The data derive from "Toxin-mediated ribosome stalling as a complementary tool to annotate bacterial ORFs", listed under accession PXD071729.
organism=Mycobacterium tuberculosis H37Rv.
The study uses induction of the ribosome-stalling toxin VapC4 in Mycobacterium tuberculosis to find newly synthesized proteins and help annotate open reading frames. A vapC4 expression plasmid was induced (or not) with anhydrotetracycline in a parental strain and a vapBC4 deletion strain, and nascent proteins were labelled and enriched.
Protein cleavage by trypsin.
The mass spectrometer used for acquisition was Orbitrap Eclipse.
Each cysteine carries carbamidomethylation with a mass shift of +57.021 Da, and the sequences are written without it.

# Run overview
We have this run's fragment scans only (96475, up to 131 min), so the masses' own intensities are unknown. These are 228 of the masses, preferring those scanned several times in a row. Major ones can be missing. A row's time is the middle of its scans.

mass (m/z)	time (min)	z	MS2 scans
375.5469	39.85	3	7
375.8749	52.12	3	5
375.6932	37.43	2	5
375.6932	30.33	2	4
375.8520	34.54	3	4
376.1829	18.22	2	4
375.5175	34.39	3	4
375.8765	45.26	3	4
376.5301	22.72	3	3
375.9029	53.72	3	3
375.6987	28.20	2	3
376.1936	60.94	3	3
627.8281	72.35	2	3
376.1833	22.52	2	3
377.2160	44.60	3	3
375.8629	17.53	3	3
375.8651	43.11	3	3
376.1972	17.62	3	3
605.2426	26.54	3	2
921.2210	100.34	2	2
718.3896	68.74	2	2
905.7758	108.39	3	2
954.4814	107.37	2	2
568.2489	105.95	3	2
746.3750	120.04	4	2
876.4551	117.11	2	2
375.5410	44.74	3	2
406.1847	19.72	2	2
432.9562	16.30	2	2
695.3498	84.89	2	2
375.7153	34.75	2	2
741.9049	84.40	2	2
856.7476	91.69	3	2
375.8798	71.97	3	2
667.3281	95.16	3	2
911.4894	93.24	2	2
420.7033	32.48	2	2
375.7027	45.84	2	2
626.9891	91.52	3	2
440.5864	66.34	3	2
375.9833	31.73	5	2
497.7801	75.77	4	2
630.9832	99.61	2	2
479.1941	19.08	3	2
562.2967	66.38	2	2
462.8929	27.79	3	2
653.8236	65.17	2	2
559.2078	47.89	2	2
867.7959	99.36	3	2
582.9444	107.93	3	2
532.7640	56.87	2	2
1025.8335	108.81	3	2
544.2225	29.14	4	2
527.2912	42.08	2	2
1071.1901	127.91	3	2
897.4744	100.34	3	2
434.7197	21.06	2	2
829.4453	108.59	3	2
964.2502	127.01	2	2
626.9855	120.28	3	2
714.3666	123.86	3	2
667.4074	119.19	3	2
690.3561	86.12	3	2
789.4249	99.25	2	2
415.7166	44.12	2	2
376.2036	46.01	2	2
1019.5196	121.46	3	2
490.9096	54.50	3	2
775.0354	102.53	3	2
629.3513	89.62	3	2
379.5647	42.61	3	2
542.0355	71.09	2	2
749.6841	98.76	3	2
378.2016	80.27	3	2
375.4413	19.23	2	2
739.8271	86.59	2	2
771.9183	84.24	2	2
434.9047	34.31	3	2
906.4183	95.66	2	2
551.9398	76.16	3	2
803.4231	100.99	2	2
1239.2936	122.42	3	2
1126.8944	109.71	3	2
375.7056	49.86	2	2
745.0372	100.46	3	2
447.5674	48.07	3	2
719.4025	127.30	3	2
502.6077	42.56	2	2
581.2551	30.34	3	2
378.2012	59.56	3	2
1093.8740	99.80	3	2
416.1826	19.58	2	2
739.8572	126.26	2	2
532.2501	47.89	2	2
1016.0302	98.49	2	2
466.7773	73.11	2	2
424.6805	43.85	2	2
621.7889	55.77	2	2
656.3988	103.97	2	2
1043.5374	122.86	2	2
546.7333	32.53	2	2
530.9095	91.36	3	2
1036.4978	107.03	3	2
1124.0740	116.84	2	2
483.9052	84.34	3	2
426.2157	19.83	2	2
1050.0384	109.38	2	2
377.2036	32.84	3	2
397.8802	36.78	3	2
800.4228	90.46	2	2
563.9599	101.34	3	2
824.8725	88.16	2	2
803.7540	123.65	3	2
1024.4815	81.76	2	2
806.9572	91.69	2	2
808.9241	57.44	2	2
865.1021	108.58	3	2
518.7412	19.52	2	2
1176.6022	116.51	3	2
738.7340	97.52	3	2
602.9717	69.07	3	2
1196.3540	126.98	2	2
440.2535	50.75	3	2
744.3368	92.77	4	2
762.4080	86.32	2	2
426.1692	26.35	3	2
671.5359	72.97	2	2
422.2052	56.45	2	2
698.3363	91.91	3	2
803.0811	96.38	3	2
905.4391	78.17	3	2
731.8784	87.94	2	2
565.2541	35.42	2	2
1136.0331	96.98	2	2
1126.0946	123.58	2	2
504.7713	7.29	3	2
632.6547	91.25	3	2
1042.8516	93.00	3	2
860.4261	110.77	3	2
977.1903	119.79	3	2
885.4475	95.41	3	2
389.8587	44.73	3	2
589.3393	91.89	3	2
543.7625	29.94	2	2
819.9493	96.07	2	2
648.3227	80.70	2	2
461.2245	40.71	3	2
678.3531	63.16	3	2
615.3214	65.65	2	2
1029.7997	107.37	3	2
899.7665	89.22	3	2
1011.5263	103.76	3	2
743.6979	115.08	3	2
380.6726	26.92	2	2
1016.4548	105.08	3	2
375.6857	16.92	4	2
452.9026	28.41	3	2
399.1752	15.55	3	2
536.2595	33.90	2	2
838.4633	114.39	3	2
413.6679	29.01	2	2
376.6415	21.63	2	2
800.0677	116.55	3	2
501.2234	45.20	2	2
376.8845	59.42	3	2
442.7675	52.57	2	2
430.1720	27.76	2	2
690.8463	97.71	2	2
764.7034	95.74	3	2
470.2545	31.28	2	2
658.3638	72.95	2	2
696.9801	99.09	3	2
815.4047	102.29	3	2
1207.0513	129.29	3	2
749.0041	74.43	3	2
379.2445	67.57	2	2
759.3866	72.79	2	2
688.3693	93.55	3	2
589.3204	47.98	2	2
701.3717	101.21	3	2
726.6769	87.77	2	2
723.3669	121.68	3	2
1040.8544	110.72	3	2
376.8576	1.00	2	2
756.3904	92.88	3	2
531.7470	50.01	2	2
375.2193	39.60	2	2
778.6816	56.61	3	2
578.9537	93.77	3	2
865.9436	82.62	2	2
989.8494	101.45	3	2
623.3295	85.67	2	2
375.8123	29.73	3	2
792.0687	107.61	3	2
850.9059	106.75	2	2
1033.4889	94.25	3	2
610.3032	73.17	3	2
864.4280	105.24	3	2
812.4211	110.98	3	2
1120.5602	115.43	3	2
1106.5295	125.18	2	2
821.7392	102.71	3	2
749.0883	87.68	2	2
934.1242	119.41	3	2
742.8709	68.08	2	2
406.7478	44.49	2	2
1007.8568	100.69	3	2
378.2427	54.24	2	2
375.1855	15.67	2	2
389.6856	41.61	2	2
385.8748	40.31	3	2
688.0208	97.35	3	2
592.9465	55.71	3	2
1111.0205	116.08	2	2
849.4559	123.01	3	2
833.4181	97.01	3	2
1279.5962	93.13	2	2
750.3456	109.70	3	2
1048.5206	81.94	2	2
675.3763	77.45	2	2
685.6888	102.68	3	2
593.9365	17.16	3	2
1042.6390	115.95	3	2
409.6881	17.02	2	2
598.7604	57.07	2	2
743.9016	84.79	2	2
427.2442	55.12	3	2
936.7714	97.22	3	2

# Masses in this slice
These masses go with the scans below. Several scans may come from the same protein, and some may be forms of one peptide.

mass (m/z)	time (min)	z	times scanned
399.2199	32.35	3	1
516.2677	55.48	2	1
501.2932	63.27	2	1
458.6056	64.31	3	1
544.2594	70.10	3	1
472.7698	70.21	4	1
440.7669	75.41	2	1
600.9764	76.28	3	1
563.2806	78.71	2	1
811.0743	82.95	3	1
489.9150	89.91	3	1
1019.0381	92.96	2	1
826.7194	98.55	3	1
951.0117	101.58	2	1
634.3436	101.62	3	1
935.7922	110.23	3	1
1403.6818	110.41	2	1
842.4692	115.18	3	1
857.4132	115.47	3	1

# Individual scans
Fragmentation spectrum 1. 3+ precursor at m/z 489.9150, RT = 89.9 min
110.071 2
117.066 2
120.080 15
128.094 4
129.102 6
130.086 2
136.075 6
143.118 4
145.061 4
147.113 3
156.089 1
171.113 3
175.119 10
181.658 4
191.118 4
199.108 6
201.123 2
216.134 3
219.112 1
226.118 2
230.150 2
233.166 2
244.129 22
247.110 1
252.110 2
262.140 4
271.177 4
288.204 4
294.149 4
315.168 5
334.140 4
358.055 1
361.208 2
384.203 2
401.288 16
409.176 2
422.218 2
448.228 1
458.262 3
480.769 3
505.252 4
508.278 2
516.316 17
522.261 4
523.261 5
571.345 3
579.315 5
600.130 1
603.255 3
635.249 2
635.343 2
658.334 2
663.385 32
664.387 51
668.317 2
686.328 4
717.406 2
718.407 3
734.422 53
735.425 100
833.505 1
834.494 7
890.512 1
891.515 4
Match: HNGITYFLLDM[Oxidation]K
Conf.: 90%
Fragment matches: y1 147.113, y2 294.149, y3 409.176, y4 522.261, y5 635.343, b2 252.110, b4 422.218, b5 523.261, b5++ 262.140, b6 686.328, y1-H2O 129.102, y1-NH3 130.086, y2-CH4SO 230.150, y4-CH4SO 458.262, y5-CH4SO 571.345, b5-H2O 505.252, b6-H2O 668.317, a6 658.334, imm. H 110.071, imm. F 120.080, imm. Y 136.075
Looks chimeric with: SGVAFDILR [z=2] - b2 145.061, y1 175.119, b3 244.129, y2 288.204, b4 315.168, y3 401.288, y4 516.316, y5 663.385, y6 734.422, y8 890.512

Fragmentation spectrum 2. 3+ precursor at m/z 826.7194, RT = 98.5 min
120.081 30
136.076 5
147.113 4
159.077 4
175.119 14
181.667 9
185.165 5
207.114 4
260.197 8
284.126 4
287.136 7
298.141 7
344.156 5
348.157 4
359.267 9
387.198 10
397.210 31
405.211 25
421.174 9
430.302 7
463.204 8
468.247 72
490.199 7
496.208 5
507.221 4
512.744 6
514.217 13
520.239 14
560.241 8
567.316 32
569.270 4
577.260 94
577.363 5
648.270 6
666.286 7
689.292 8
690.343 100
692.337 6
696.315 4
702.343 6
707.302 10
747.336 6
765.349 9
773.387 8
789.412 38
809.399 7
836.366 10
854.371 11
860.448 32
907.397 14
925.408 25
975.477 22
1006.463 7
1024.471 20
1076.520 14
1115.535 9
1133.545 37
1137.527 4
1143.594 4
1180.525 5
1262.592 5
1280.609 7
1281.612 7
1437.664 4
Match: TGQGYAEFAVSSFGTDAVIGDTER
Conf.: 99%
Fragment matches: y1 175.119, y3 405.211, y4 520.239, y5 577.260, y6 690.343, y7 789.412, y8 860.448, y9 975.477, y10 1076.520, y11 1133.545, y12 1280.609, b2 159.077, b3 287.136, b4 344.156, b5 507.221, b7 707.302, b8 854.371, b9 925.408, b10 1024.471, y3-H2O 387.198, y11-H2O 1115.535, y14-NH3 1437.664, b5-NH3 490.199, b7-H2O 689.292, b8-H2O 836.366, b9-H2O 907.397, b10-H2O 1006.463, b12-H2O 1180.525, internal AEF 348.157, internal GYAE 421.174, imm. F 120.081, imm. Y 136.076, y12 M+1 1281.612

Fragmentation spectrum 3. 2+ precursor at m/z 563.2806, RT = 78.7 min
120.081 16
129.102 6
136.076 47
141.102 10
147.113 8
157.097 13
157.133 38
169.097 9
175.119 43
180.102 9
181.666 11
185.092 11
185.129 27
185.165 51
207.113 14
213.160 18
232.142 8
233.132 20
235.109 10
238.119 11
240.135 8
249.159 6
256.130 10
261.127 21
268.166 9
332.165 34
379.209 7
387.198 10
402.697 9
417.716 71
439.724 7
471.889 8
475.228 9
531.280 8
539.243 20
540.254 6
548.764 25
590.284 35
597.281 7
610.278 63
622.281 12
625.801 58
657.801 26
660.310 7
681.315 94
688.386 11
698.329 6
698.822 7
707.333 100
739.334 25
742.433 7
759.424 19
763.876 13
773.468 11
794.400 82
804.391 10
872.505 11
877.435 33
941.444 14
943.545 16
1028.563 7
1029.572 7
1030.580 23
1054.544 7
Match: ALM[Oxidation]LAACFGR
Conf.: 99%
Fragment matches: y1 175.119, y2 232.142, y3 379.209, y4 539.243, y5 610.278, y6 681.315, y7 794.400, y8 941.444, b2 185.129, b3 332.165, y8-CH4SO 877.435, b3-CH4SO 268.166, a2 157.133, precursor-CH4SO++ 531.280, imm. F 120.081

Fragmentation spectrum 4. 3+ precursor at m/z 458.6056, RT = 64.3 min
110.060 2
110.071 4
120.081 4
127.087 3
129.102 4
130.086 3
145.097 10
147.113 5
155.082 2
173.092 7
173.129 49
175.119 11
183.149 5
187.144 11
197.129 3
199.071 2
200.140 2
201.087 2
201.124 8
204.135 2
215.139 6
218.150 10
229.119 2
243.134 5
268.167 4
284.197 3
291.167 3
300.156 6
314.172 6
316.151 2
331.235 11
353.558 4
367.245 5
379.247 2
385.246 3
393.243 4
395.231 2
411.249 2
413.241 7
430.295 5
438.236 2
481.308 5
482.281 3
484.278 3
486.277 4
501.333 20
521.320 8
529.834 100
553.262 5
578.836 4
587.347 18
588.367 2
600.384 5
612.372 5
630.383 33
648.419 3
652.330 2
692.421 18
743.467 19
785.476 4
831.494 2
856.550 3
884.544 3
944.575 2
Match: SLDPLRPIAHVR
Conf.: 99%
Fragment matches: y1 175.119, y3 411.249, y4 482.281, y6 692.421, y8++ 481.308, y9++ 529.834, y9+++ 353.558, y10++ 587.347, b2 201.124, b3 316.151, y7-NH3 831.494, y8-NH3 944.575, y9-NH3++ 521.320, y10-NH3++ 578.836, a2 173.129, internal LD 229.119, internal PLR 367.245, internal PLRPIA 648.419, imm. H 110.071
Looks chimeric with: NAIHSSIVDFSGK [z=3] - y1 147.113, y2 204.135, y3 291.167, y4 438.236, y5 553.262, y6 652.330

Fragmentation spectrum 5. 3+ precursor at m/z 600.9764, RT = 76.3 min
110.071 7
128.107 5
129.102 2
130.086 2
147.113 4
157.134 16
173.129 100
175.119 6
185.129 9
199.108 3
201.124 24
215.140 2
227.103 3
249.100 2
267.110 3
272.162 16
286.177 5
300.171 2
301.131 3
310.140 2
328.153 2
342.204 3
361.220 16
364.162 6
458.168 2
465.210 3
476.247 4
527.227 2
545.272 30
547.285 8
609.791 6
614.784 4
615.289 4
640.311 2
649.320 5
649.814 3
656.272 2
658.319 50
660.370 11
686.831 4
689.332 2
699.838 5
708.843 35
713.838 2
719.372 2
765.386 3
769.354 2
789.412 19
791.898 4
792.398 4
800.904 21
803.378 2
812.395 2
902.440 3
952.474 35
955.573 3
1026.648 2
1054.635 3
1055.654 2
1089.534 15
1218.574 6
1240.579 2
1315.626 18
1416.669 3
Match: SIAITPEHYELADSVR
Conf.: 99%
Fragment matches: y1 175.119, y3 361.220, y4 476.247, y5 547.285, y6 660.370, y7 789.412, y8 952.474, y9 1089.534, y9++ 545.272, y10 1218.574, y10++ 609.791, y11 1315.626, y11++ 658.319, y12 1416.669, y12++ 708.843, y13++ 765.386, y14++ 800.904, b2 201.124, b3 272.162, y11-H2O++ 649.320, y12-H2O++ 699.838, y14-H2O++ 791.898, y14-NH3++ 792.398, a2 173.129, internal IA-CO 157.134, internal IA 185.129, internal TP 199.108, internal IT 215.140, internal PE 227.103, internal EH-H2O 249.100, internal EH 267.110, internal AIT 286.177, internal HY 301.131, internal TPE-H2O 310.140, internal TPE 328.153, internal PEH 364.162, internal TPEH 465.210, internal PEHY 527.227, internal PEHYE 656.272, internal PEHYEL 769.354, imm. H 110.071

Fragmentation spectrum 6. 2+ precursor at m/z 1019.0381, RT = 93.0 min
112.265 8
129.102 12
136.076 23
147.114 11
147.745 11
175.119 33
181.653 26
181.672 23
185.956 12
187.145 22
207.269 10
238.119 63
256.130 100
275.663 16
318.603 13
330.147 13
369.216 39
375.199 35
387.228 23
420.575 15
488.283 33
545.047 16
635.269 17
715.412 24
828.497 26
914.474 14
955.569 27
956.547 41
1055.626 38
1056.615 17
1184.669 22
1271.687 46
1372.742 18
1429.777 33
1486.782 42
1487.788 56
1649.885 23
Match: ATTIYGGTSEVQLNIIAER selected as M+1
Conf.: 99%
Fragment matches: y1 175.119, y3 375.199, y4 488.283, y6 715.412, y7 828.497, y8 956.547, y9 1055.626, y10 1184.669, y11 1271.687, y12 1372.742, y13 1429.777, y14 1486.782, b4 387.228, b3-H2O 256.130, b4-H2O 369.216, imm. Y 136.076, y14 M+1 1487.788

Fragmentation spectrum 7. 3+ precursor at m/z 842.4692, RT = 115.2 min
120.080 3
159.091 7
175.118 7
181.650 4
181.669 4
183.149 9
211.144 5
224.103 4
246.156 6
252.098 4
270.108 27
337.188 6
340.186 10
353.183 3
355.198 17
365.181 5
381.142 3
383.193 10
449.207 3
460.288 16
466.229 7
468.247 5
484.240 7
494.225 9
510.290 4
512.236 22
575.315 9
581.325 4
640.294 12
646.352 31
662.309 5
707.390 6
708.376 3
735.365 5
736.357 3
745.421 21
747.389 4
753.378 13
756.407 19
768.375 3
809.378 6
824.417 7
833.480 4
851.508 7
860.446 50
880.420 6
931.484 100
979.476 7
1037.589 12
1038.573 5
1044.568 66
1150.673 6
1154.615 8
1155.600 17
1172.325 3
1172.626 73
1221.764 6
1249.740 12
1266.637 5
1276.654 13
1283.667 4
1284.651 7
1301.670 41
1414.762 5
Match: RPQIAIATWIVPSIVAFGTDNQK
Conf.: 90%
Fragment matches: y6 662.309, y7 809.378, y8 880.420, y9 979.476, y12 1276.654, b8 851.508, b9 1037.589, b10 1150.673, b11 1249.740, b9-H2O++ 510.290, imm. F 120.080, imm. W 159.091
Looks chimeric with: DGPLEQLADVADTLAR [z=2] - y1 175.118, y2 246.156, b3 270.108, b4 383.193, y4 460.288, b5 512.236, y5 575.315, b6 640.294, y6 646.352, y7 745.421, b7 753.378, b8 824.417, y8 860.446, y9 931.484, y10 1044.568, y11 1172.626, y12 1301.670

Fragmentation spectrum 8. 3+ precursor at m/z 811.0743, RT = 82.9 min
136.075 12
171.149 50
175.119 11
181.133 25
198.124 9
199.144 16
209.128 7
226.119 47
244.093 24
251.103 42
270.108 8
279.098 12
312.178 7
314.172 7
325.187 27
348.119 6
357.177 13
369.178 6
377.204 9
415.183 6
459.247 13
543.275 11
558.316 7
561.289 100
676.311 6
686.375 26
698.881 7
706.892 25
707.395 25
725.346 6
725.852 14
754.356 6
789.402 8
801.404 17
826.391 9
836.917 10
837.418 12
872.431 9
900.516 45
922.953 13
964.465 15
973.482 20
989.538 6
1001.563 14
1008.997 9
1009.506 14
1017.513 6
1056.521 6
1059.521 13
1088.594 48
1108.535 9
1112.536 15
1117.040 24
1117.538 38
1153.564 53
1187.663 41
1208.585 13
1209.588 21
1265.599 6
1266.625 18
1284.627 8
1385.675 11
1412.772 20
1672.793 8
Match: VVDTATTAGMRPVDIDLDPSTEK
Conf.: 99%
Fragment matches: y3 377.204, y5 561.289, y6 676.311, y7 789.402, y9 1017.513, y15++ 836.917, y16++ 872.431, y17++ 922.953, y18++ 973.482, y19++ 1008.997, y20++ 1059.521, y21++ 1117.040, b2 199.144, b3 314.172, y5-H2O 543.275, y18-H2O++ 964.465, y21-NH3++ 1108.535, b2-H2O 181.133, a2 171.149, internal PSTE 415.183, y15++ M+1 837.418, y19++ M+1 1009.506, y21++ M+1 1117.538
Looks chimeric with: DYSTQNASGGPSGPFYDGAVFHR [z=3] - y1 175.119, b2 279.098, y2 312.178, y3 459.247, y4 558.316, y6 686.375, y7 801.404, y10 1208.585

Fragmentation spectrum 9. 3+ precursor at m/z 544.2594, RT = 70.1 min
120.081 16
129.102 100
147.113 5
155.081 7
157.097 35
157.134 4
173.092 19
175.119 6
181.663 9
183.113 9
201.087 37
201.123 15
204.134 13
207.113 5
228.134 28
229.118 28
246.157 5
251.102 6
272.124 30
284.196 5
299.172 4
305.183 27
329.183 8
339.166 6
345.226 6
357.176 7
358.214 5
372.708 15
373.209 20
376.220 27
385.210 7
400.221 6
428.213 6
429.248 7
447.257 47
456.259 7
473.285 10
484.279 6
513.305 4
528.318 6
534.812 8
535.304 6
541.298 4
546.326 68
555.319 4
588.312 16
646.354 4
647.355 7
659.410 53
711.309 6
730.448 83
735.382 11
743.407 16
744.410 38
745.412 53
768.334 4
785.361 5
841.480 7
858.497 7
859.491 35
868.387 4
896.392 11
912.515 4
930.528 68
Match: DYRFEGQFDQVAR
Conf.: 90%
Fragment matches: y1 175.119, y2 246.157, y3 345.226, y4 473.285, y5 588.312, y6 735.382, b5 711.309, b6 768.334, b7 896.392, y4-NH3 456.259, a2 251.102, imm. F 120.081
Looks chimeric with: GVAEAIVAATGK [z=2] - y1 147.113, b2 157.097, y2 204.134, b3 228.134, y3 305.183, b4 357.176, y4 376.220, b5 428.213, y5 447.257, b6 541.298, y6 546.326, y7 659.410, y8 730.448, y9 859.491, y10 930.528

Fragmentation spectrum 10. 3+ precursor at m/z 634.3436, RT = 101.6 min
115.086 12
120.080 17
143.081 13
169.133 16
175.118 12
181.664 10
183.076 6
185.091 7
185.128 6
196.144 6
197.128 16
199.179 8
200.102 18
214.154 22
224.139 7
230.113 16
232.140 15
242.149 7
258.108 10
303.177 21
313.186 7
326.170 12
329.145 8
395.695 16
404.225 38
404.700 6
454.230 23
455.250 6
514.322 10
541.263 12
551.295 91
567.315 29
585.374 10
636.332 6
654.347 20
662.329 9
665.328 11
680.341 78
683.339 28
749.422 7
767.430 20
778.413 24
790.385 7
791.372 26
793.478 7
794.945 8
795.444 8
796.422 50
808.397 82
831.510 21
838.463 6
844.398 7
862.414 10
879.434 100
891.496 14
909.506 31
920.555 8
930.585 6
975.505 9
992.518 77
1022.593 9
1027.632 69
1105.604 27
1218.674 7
Match: AASPVEQIIIAQEFTAGR
Conf.: 99%
Fragment matches: y1 175.118, y2 232.140, y3 303.177, y4 404.225, y5 551.295, y6 680.341, y7 808.397, y7++ 404.700, y8 879.434, y9 992.518, y10 1105.604, y11 1218.674, b2 143.081, b3 230.113, b7 683.339, b8 796.422, b9 909.506, b10 1022.593, y6-H2O 662.329, y7-H2O 790.385, y7-NH3 791.372, y7-H2O++ 395.695, y8-NH3 862.414, y9-NH3 975.505, b7-H2O 665.328, b8-H2O 778.413, b9-H2O 891.496, a2 115.086, internal PV-CO 169.133, internal SP 185.091, internal IA 185.128, internal PV 197.128, internal AQ 200.102, internal EQ 258.108, internal IAQ 313.186, internal PVE 326.170, internal AQE 329.145, internal PVEQ 454.230, internal PVEQI 567.315, imm. F 120.080
Looks chimeric with: QIPVFVLTPVR [z=2] - b2 242.149, y5 585.374, y7 831.510, y8 930.585, y9 1027.632

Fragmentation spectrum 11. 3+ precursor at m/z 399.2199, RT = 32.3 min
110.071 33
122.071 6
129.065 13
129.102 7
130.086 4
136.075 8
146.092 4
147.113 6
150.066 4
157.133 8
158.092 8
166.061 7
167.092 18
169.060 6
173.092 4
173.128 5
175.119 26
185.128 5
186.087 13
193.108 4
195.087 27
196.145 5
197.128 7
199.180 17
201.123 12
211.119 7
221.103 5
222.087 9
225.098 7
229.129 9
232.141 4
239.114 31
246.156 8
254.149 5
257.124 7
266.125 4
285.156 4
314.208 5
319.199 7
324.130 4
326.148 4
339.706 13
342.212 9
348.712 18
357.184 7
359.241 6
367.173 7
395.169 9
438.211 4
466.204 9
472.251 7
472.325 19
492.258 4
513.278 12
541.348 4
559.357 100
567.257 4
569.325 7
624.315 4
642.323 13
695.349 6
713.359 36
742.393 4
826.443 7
Match: AGQLIAEGHATK
Conf.: 99%
Fragment matches: y1 147.113, y3 319.199, y5 513.278, y6 642.323, y7 713.359, y7++ 357.184, y8 826.443, b2 129.065, b3 257.124, y1-H2O 129.102, y1-NH3 130.086, y6-H2O 624.315, y7-H2O 695.349, b3-H2O 239.114, a3 229.129, internal GHA 266.125, internal EGH 324.130, internal GHAT 367.173, internal AEGH 395.169, imm. H 110.071
Looks chimeric with: THSLLAR [z=2] - y1 175.119, y2 246.156, b3 326.148, y3 359.241, y4 472.325, y5 559.357

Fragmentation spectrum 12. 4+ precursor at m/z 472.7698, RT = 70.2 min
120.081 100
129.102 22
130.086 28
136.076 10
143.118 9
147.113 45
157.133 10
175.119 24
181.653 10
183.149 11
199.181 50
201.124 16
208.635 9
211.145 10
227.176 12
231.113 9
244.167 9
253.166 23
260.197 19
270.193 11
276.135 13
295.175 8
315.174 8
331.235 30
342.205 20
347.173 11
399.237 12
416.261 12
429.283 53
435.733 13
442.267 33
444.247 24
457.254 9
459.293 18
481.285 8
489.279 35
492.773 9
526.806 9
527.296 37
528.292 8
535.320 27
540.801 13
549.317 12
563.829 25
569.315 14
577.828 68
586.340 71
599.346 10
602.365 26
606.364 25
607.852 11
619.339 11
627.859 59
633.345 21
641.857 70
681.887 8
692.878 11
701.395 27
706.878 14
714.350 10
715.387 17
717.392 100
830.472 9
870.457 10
Match: IREQFGRPIGQFQAIK
Conf.: 99%
Fragment matches: y1 147.113, y2 260.197, y3 331.235, y4 459.293, y5 606.364, y11++ 607.852, b2 270.193, b3 399.237, b4 527.296, b7++ 444.247, b8++ 492.773, b9++ 549.317, b10++ 577.828, b11++ 641.857, b12++ 715.387, y1-H2O 129.102, y1-NH3 130.086, y4-NH3 442.267, y5-NH3++ 295.175, y6-NH3 717.392, y11-NH3++ 599.346, b2-NH3 253.166, b6-NH3 714.350, b7-NH3 870.457, b7-NH3++ 435.733, b9-NH3++ 540.801, b10-NH3++ 569.315, b11-NH3++ 633.345, b12-NH3++ 706.878, internal PI-CO 183.149, internal PI 211.145, internal QF 276.135, internal FQA 347.173, imm. F 120.081
Looks chimeric with: LIDLGAVSR [z=2] - y1 175.119, b2 227.176, b3 342.205, y5 489.279, y6 602.365, y8 830.472

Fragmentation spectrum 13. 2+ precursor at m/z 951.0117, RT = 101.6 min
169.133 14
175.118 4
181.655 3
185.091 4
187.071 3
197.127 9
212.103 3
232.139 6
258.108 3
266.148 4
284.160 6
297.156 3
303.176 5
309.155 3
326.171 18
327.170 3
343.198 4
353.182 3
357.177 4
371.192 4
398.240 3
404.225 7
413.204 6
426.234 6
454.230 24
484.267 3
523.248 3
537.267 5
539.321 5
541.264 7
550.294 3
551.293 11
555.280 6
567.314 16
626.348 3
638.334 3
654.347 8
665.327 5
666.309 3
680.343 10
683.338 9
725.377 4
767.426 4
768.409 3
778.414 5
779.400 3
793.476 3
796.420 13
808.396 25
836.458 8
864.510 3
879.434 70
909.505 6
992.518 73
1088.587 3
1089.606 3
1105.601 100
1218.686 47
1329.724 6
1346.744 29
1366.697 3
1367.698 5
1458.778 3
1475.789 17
Same neutral mass as scan 10, in a different charge state and at about the same time. The peaks in common include scan 10's y4, y5, y6, y7, y8, y9, y10 and y11.
Match: AASPVEQIIIAQEFTAGR
Conf.: 99%
Fragment matches: y1 175.118, y2 232.139, y3 303.176, y4 404.225, y5 551.293, y6 680.343, y7 808.396, y8 879.434, y9 992.518, y10 1105.601, y11 1218.686, y12 1346.744, y13 1475.789, y15++ 836.458, b4 327.170, b5 426.234, b6 555.280, b7 683.338, b8 796.420, b9 909.505, y12-NH3 1329.724, b3-H2O 212.103, b4-H2O 309.155, b6-H2O 537.267, b7-H2O 665.327, b7-NH3 666.309, b8-H2O 778.414, b8-NH3 779.400, a5 398.240, internal PV-CO 169.133, internal SP 185.091, internal PV 197.127, internal EQ 258.108, internal SPV-H2O 266.148, internal SPV 284.160, internal PVE 326.171, internal EQI-H2O 353.182, internal VEQ 357.177, internal EQI 371.192, internal SPVE 413.204, internal PVEQ 454.230, internal PVEQI 567.314

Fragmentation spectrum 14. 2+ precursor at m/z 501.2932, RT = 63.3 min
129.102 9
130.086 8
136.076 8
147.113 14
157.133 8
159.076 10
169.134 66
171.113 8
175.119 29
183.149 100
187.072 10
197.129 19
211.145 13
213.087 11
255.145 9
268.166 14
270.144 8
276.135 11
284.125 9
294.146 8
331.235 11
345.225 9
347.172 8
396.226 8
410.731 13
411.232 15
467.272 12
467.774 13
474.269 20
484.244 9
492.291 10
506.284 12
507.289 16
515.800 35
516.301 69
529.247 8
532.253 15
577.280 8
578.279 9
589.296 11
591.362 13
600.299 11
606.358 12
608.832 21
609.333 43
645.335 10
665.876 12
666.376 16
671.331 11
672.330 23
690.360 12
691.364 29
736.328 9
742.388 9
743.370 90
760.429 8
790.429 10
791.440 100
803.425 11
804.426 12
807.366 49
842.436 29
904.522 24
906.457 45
Relative to scan 12, the neutral mass is about 886.48 Da lighter. Recurring here: scan 12's y1, y3 and y5.
Match: PIGQFQAIK
Conf.: 99%
Fragment matches: y1 147.113, y3 331.235, y5 606.358, y7 791.440, y8 904.522, b2 211.145, b3 268.166, b4 396.226, b7 742.388, y1-H2O 129.102, y1-NH3 130.086, a2 183.149, precursor-H2O++ 492.291, internal FQA 347.172

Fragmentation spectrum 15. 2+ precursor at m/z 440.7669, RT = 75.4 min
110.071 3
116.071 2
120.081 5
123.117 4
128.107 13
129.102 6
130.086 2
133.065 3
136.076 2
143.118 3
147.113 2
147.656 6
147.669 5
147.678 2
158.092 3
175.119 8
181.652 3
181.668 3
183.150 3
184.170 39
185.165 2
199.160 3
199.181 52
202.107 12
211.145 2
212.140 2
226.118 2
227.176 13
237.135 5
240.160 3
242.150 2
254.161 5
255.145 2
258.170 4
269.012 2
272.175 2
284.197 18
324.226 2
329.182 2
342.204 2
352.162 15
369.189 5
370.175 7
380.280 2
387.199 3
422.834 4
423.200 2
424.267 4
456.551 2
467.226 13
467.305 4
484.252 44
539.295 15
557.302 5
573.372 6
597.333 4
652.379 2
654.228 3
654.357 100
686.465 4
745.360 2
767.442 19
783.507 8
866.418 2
Match: LLGLPRDP
Conf.: 95%
Fragment matches: y1 116.071, y3 387.199, y4 484.252, y5 597.333, y6 654.357, y7 767.442, b2 227.176, b3 284.197, y3-H2O 369.189, y3-NH3 370.175, y4-NH3 467.226, a2 199.181, internal LP-CO 183.150, internal LP 211.145, internal PR 254.161, internal GLPR 424.267

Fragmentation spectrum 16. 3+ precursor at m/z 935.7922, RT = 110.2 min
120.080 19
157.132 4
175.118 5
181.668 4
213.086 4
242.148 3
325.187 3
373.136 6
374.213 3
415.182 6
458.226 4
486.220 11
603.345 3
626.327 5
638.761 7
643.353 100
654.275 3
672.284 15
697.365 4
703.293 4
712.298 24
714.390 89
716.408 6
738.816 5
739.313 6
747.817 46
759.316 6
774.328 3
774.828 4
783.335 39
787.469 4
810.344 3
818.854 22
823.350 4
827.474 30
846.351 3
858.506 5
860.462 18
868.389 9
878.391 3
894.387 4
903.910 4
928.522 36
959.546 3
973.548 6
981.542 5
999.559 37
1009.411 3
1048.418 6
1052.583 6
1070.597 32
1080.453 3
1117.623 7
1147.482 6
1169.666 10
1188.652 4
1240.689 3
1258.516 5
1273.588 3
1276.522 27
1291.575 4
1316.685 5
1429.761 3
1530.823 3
Match: ALDDAGESSSDVEFAAAVAATLAPATAQR
Conf.: 99%
Fragment matches: y1 175.118, y3 374.213, y6 643.353, y7 714.390, y8 827.474, y9 928.522, y10 999.559, y11 1070.597, y12 1169.666, b4 415.182, b5 486.220, b7 672.284, b8 759.316, b9 846.351, b12 1147.482, b13 1276.522, y6-NH3 626.327, y7-NH3 697.365, y10-H2O 981.542, y11-H2O 1052.583, b7-H2O 654.275, b13-H2O 1258.516, a2 157.132, a5 458.226, internal AAV 242.148, internal DAGE 373.136, imm. F 120.080
Looks chimeric with: NPETLDDLLPEAFAVAR [z=2] - y8 860.462, y9 973.548, y12 1316.685, y13 1429.761, y14 1530.823

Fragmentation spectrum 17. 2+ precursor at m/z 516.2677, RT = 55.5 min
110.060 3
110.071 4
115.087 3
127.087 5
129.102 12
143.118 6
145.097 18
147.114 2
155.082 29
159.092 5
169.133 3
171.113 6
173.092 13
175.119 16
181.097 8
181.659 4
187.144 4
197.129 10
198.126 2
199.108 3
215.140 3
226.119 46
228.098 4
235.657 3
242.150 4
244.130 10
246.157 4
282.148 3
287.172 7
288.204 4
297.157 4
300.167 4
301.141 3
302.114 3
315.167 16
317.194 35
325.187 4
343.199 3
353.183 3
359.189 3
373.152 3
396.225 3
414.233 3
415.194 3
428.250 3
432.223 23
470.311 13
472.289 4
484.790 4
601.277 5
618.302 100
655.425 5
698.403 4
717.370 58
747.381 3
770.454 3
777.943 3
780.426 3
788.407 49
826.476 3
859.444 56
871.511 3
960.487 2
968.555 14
Match: ATAAVWDAAR
Conf.: 99%
Fragment matches: y1 175.119, y2 246.157, y3 317.194, y4 432.223, y5 618.302, y6 717.370, y6++ 359.189, y7 788.407, y8 859.444, y9 960.487, b2 173.092, b3 244.130, b4 315.167, b5 414.233, y3-NH3 300.167, y4-NH3 415.194, y5-NH3 601.277, y5-NH3++ 301.141, b2-H2O 155.082, b3-H2O 226.119, b4-H2O 297.157, b5-H2O 396.225, a2 145.097, a4 287.172, internal AV-CO 143.118, internal AV 171.113, internal AAV 242.150, internal WD 302.114, internal TAAV 343.199, internal WDA 373.152, imm. W 159.092

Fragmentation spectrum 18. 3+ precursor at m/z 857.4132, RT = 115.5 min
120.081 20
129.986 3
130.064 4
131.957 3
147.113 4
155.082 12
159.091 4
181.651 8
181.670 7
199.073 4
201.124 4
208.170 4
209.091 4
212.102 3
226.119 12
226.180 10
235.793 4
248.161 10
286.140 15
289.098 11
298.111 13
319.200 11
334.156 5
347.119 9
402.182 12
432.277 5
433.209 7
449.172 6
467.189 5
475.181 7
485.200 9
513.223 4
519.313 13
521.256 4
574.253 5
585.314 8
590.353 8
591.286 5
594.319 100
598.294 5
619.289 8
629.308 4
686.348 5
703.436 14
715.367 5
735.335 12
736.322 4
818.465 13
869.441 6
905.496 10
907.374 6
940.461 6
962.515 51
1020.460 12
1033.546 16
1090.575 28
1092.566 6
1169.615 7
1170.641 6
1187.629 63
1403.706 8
Match: GDIFWCQLFSEPGAGSDLASLATK
Conf.: 99%
Fragment matches: y1 147.113, y2 248.161, y3 319.200, y5 519.313, y6 590.353, y7 703.436, y8 818.465, y9 905.496, y10 962.515, y11 1033.546, y12 1090.575, y13 1187.629, y13++ 594.319, y15 1403.706, b3 286.140, b4 433.209, b5 619.289, b7 907.374, b8 1020.460, y13-H2O 1169.615, y13-H2O++ 585.314, internal PG 155.082, internal SL 201.124, internal PGA 226.119, internal CQ 289.098, internal FW 334.156, internal WC 347.119, internal CQL 402.182, internal PGAGSD 485.200, imm. F 120.081, imm. W 159.091

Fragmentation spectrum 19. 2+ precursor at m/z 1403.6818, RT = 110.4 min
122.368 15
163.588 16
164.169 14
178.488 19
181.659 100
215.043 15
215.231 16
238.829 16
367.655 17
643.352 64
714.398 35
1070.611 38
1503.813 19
Match: ALDDAGESSSDVEFAAAVAATLAPATAQR selected as M+1
Conf.: 60%
Fragment matches: y6 643.352, y7 714.398, y11 1070.611

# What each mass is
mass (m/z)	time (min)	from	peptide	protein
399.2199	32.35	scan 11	AGQLIAEGHATK	fadE6
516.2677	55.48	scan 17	ATAAVWDAAR	fadE6
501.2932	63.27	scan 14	PIGQFQAIK	fadE6
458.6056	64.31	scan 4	SLDPLRPIAHVR	fadE6
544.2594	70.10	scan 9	DYRFEGQFDQVAR	fadE6
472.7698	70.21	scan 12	IREQFGRPIGQFQAIK	fadE6
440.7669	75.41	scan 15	LLGLPRDP	fadE6
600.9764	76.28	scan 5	SIAITPEHYELADSVR	fadE6
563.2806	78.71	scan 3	ALM[Oxidation]LAACFGR	fadE6
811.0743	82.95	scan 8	VVDTATTAGMRPVDIDLDPSTEK	fadE6
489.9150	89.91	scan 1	HNGITYFLLDM[Oxidation]K	fadE6
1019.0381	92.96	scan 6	ATTIYGGTSEVQLNIIAER selected as M+1	fadE6
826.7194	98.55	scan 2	TGQGYAEFAVSSFGTDAVIGDTER	fadE6
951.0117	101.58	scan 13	AASPVEQIIIAQEFTAGR	fadE6
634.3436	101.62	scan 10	AASPVEQIIIAQEFTAGR	fadE6
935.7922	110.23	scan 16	ALDDAGESSSDVEFAAAVAATLAPATAQR	fadE6
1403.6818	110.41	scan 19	ALDDAGESSSDVEFAAAVAATLAPATAQR selected as M+1 (uncertain)	fadE6, if the peptide is right
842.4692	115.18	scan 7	RPQIAIATWIVPSIVAFGTDNQK	fadE6
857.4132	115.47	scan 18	GDIFWCQLFSEPGAGSDLASLATK	fadE6

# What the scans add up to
- Scans 1, 2, 3, 4, 5, 6, 7, 8, 9, 10, 11, 12, 13, 14, 15, 16, 17 and 18: 17 peptides of Probable acyl-CoA dehydrogenase FadE6 (fadE6, P95228). These scans cover residues 2-17, 179-190, 239-254, 267-305, 332-341, 349-371, 412-429, 432-454, 464-487, 526-537, 612-624, 627-638, 668-691 and 705-731 of its 731 residues. Scan 19 may belong here too.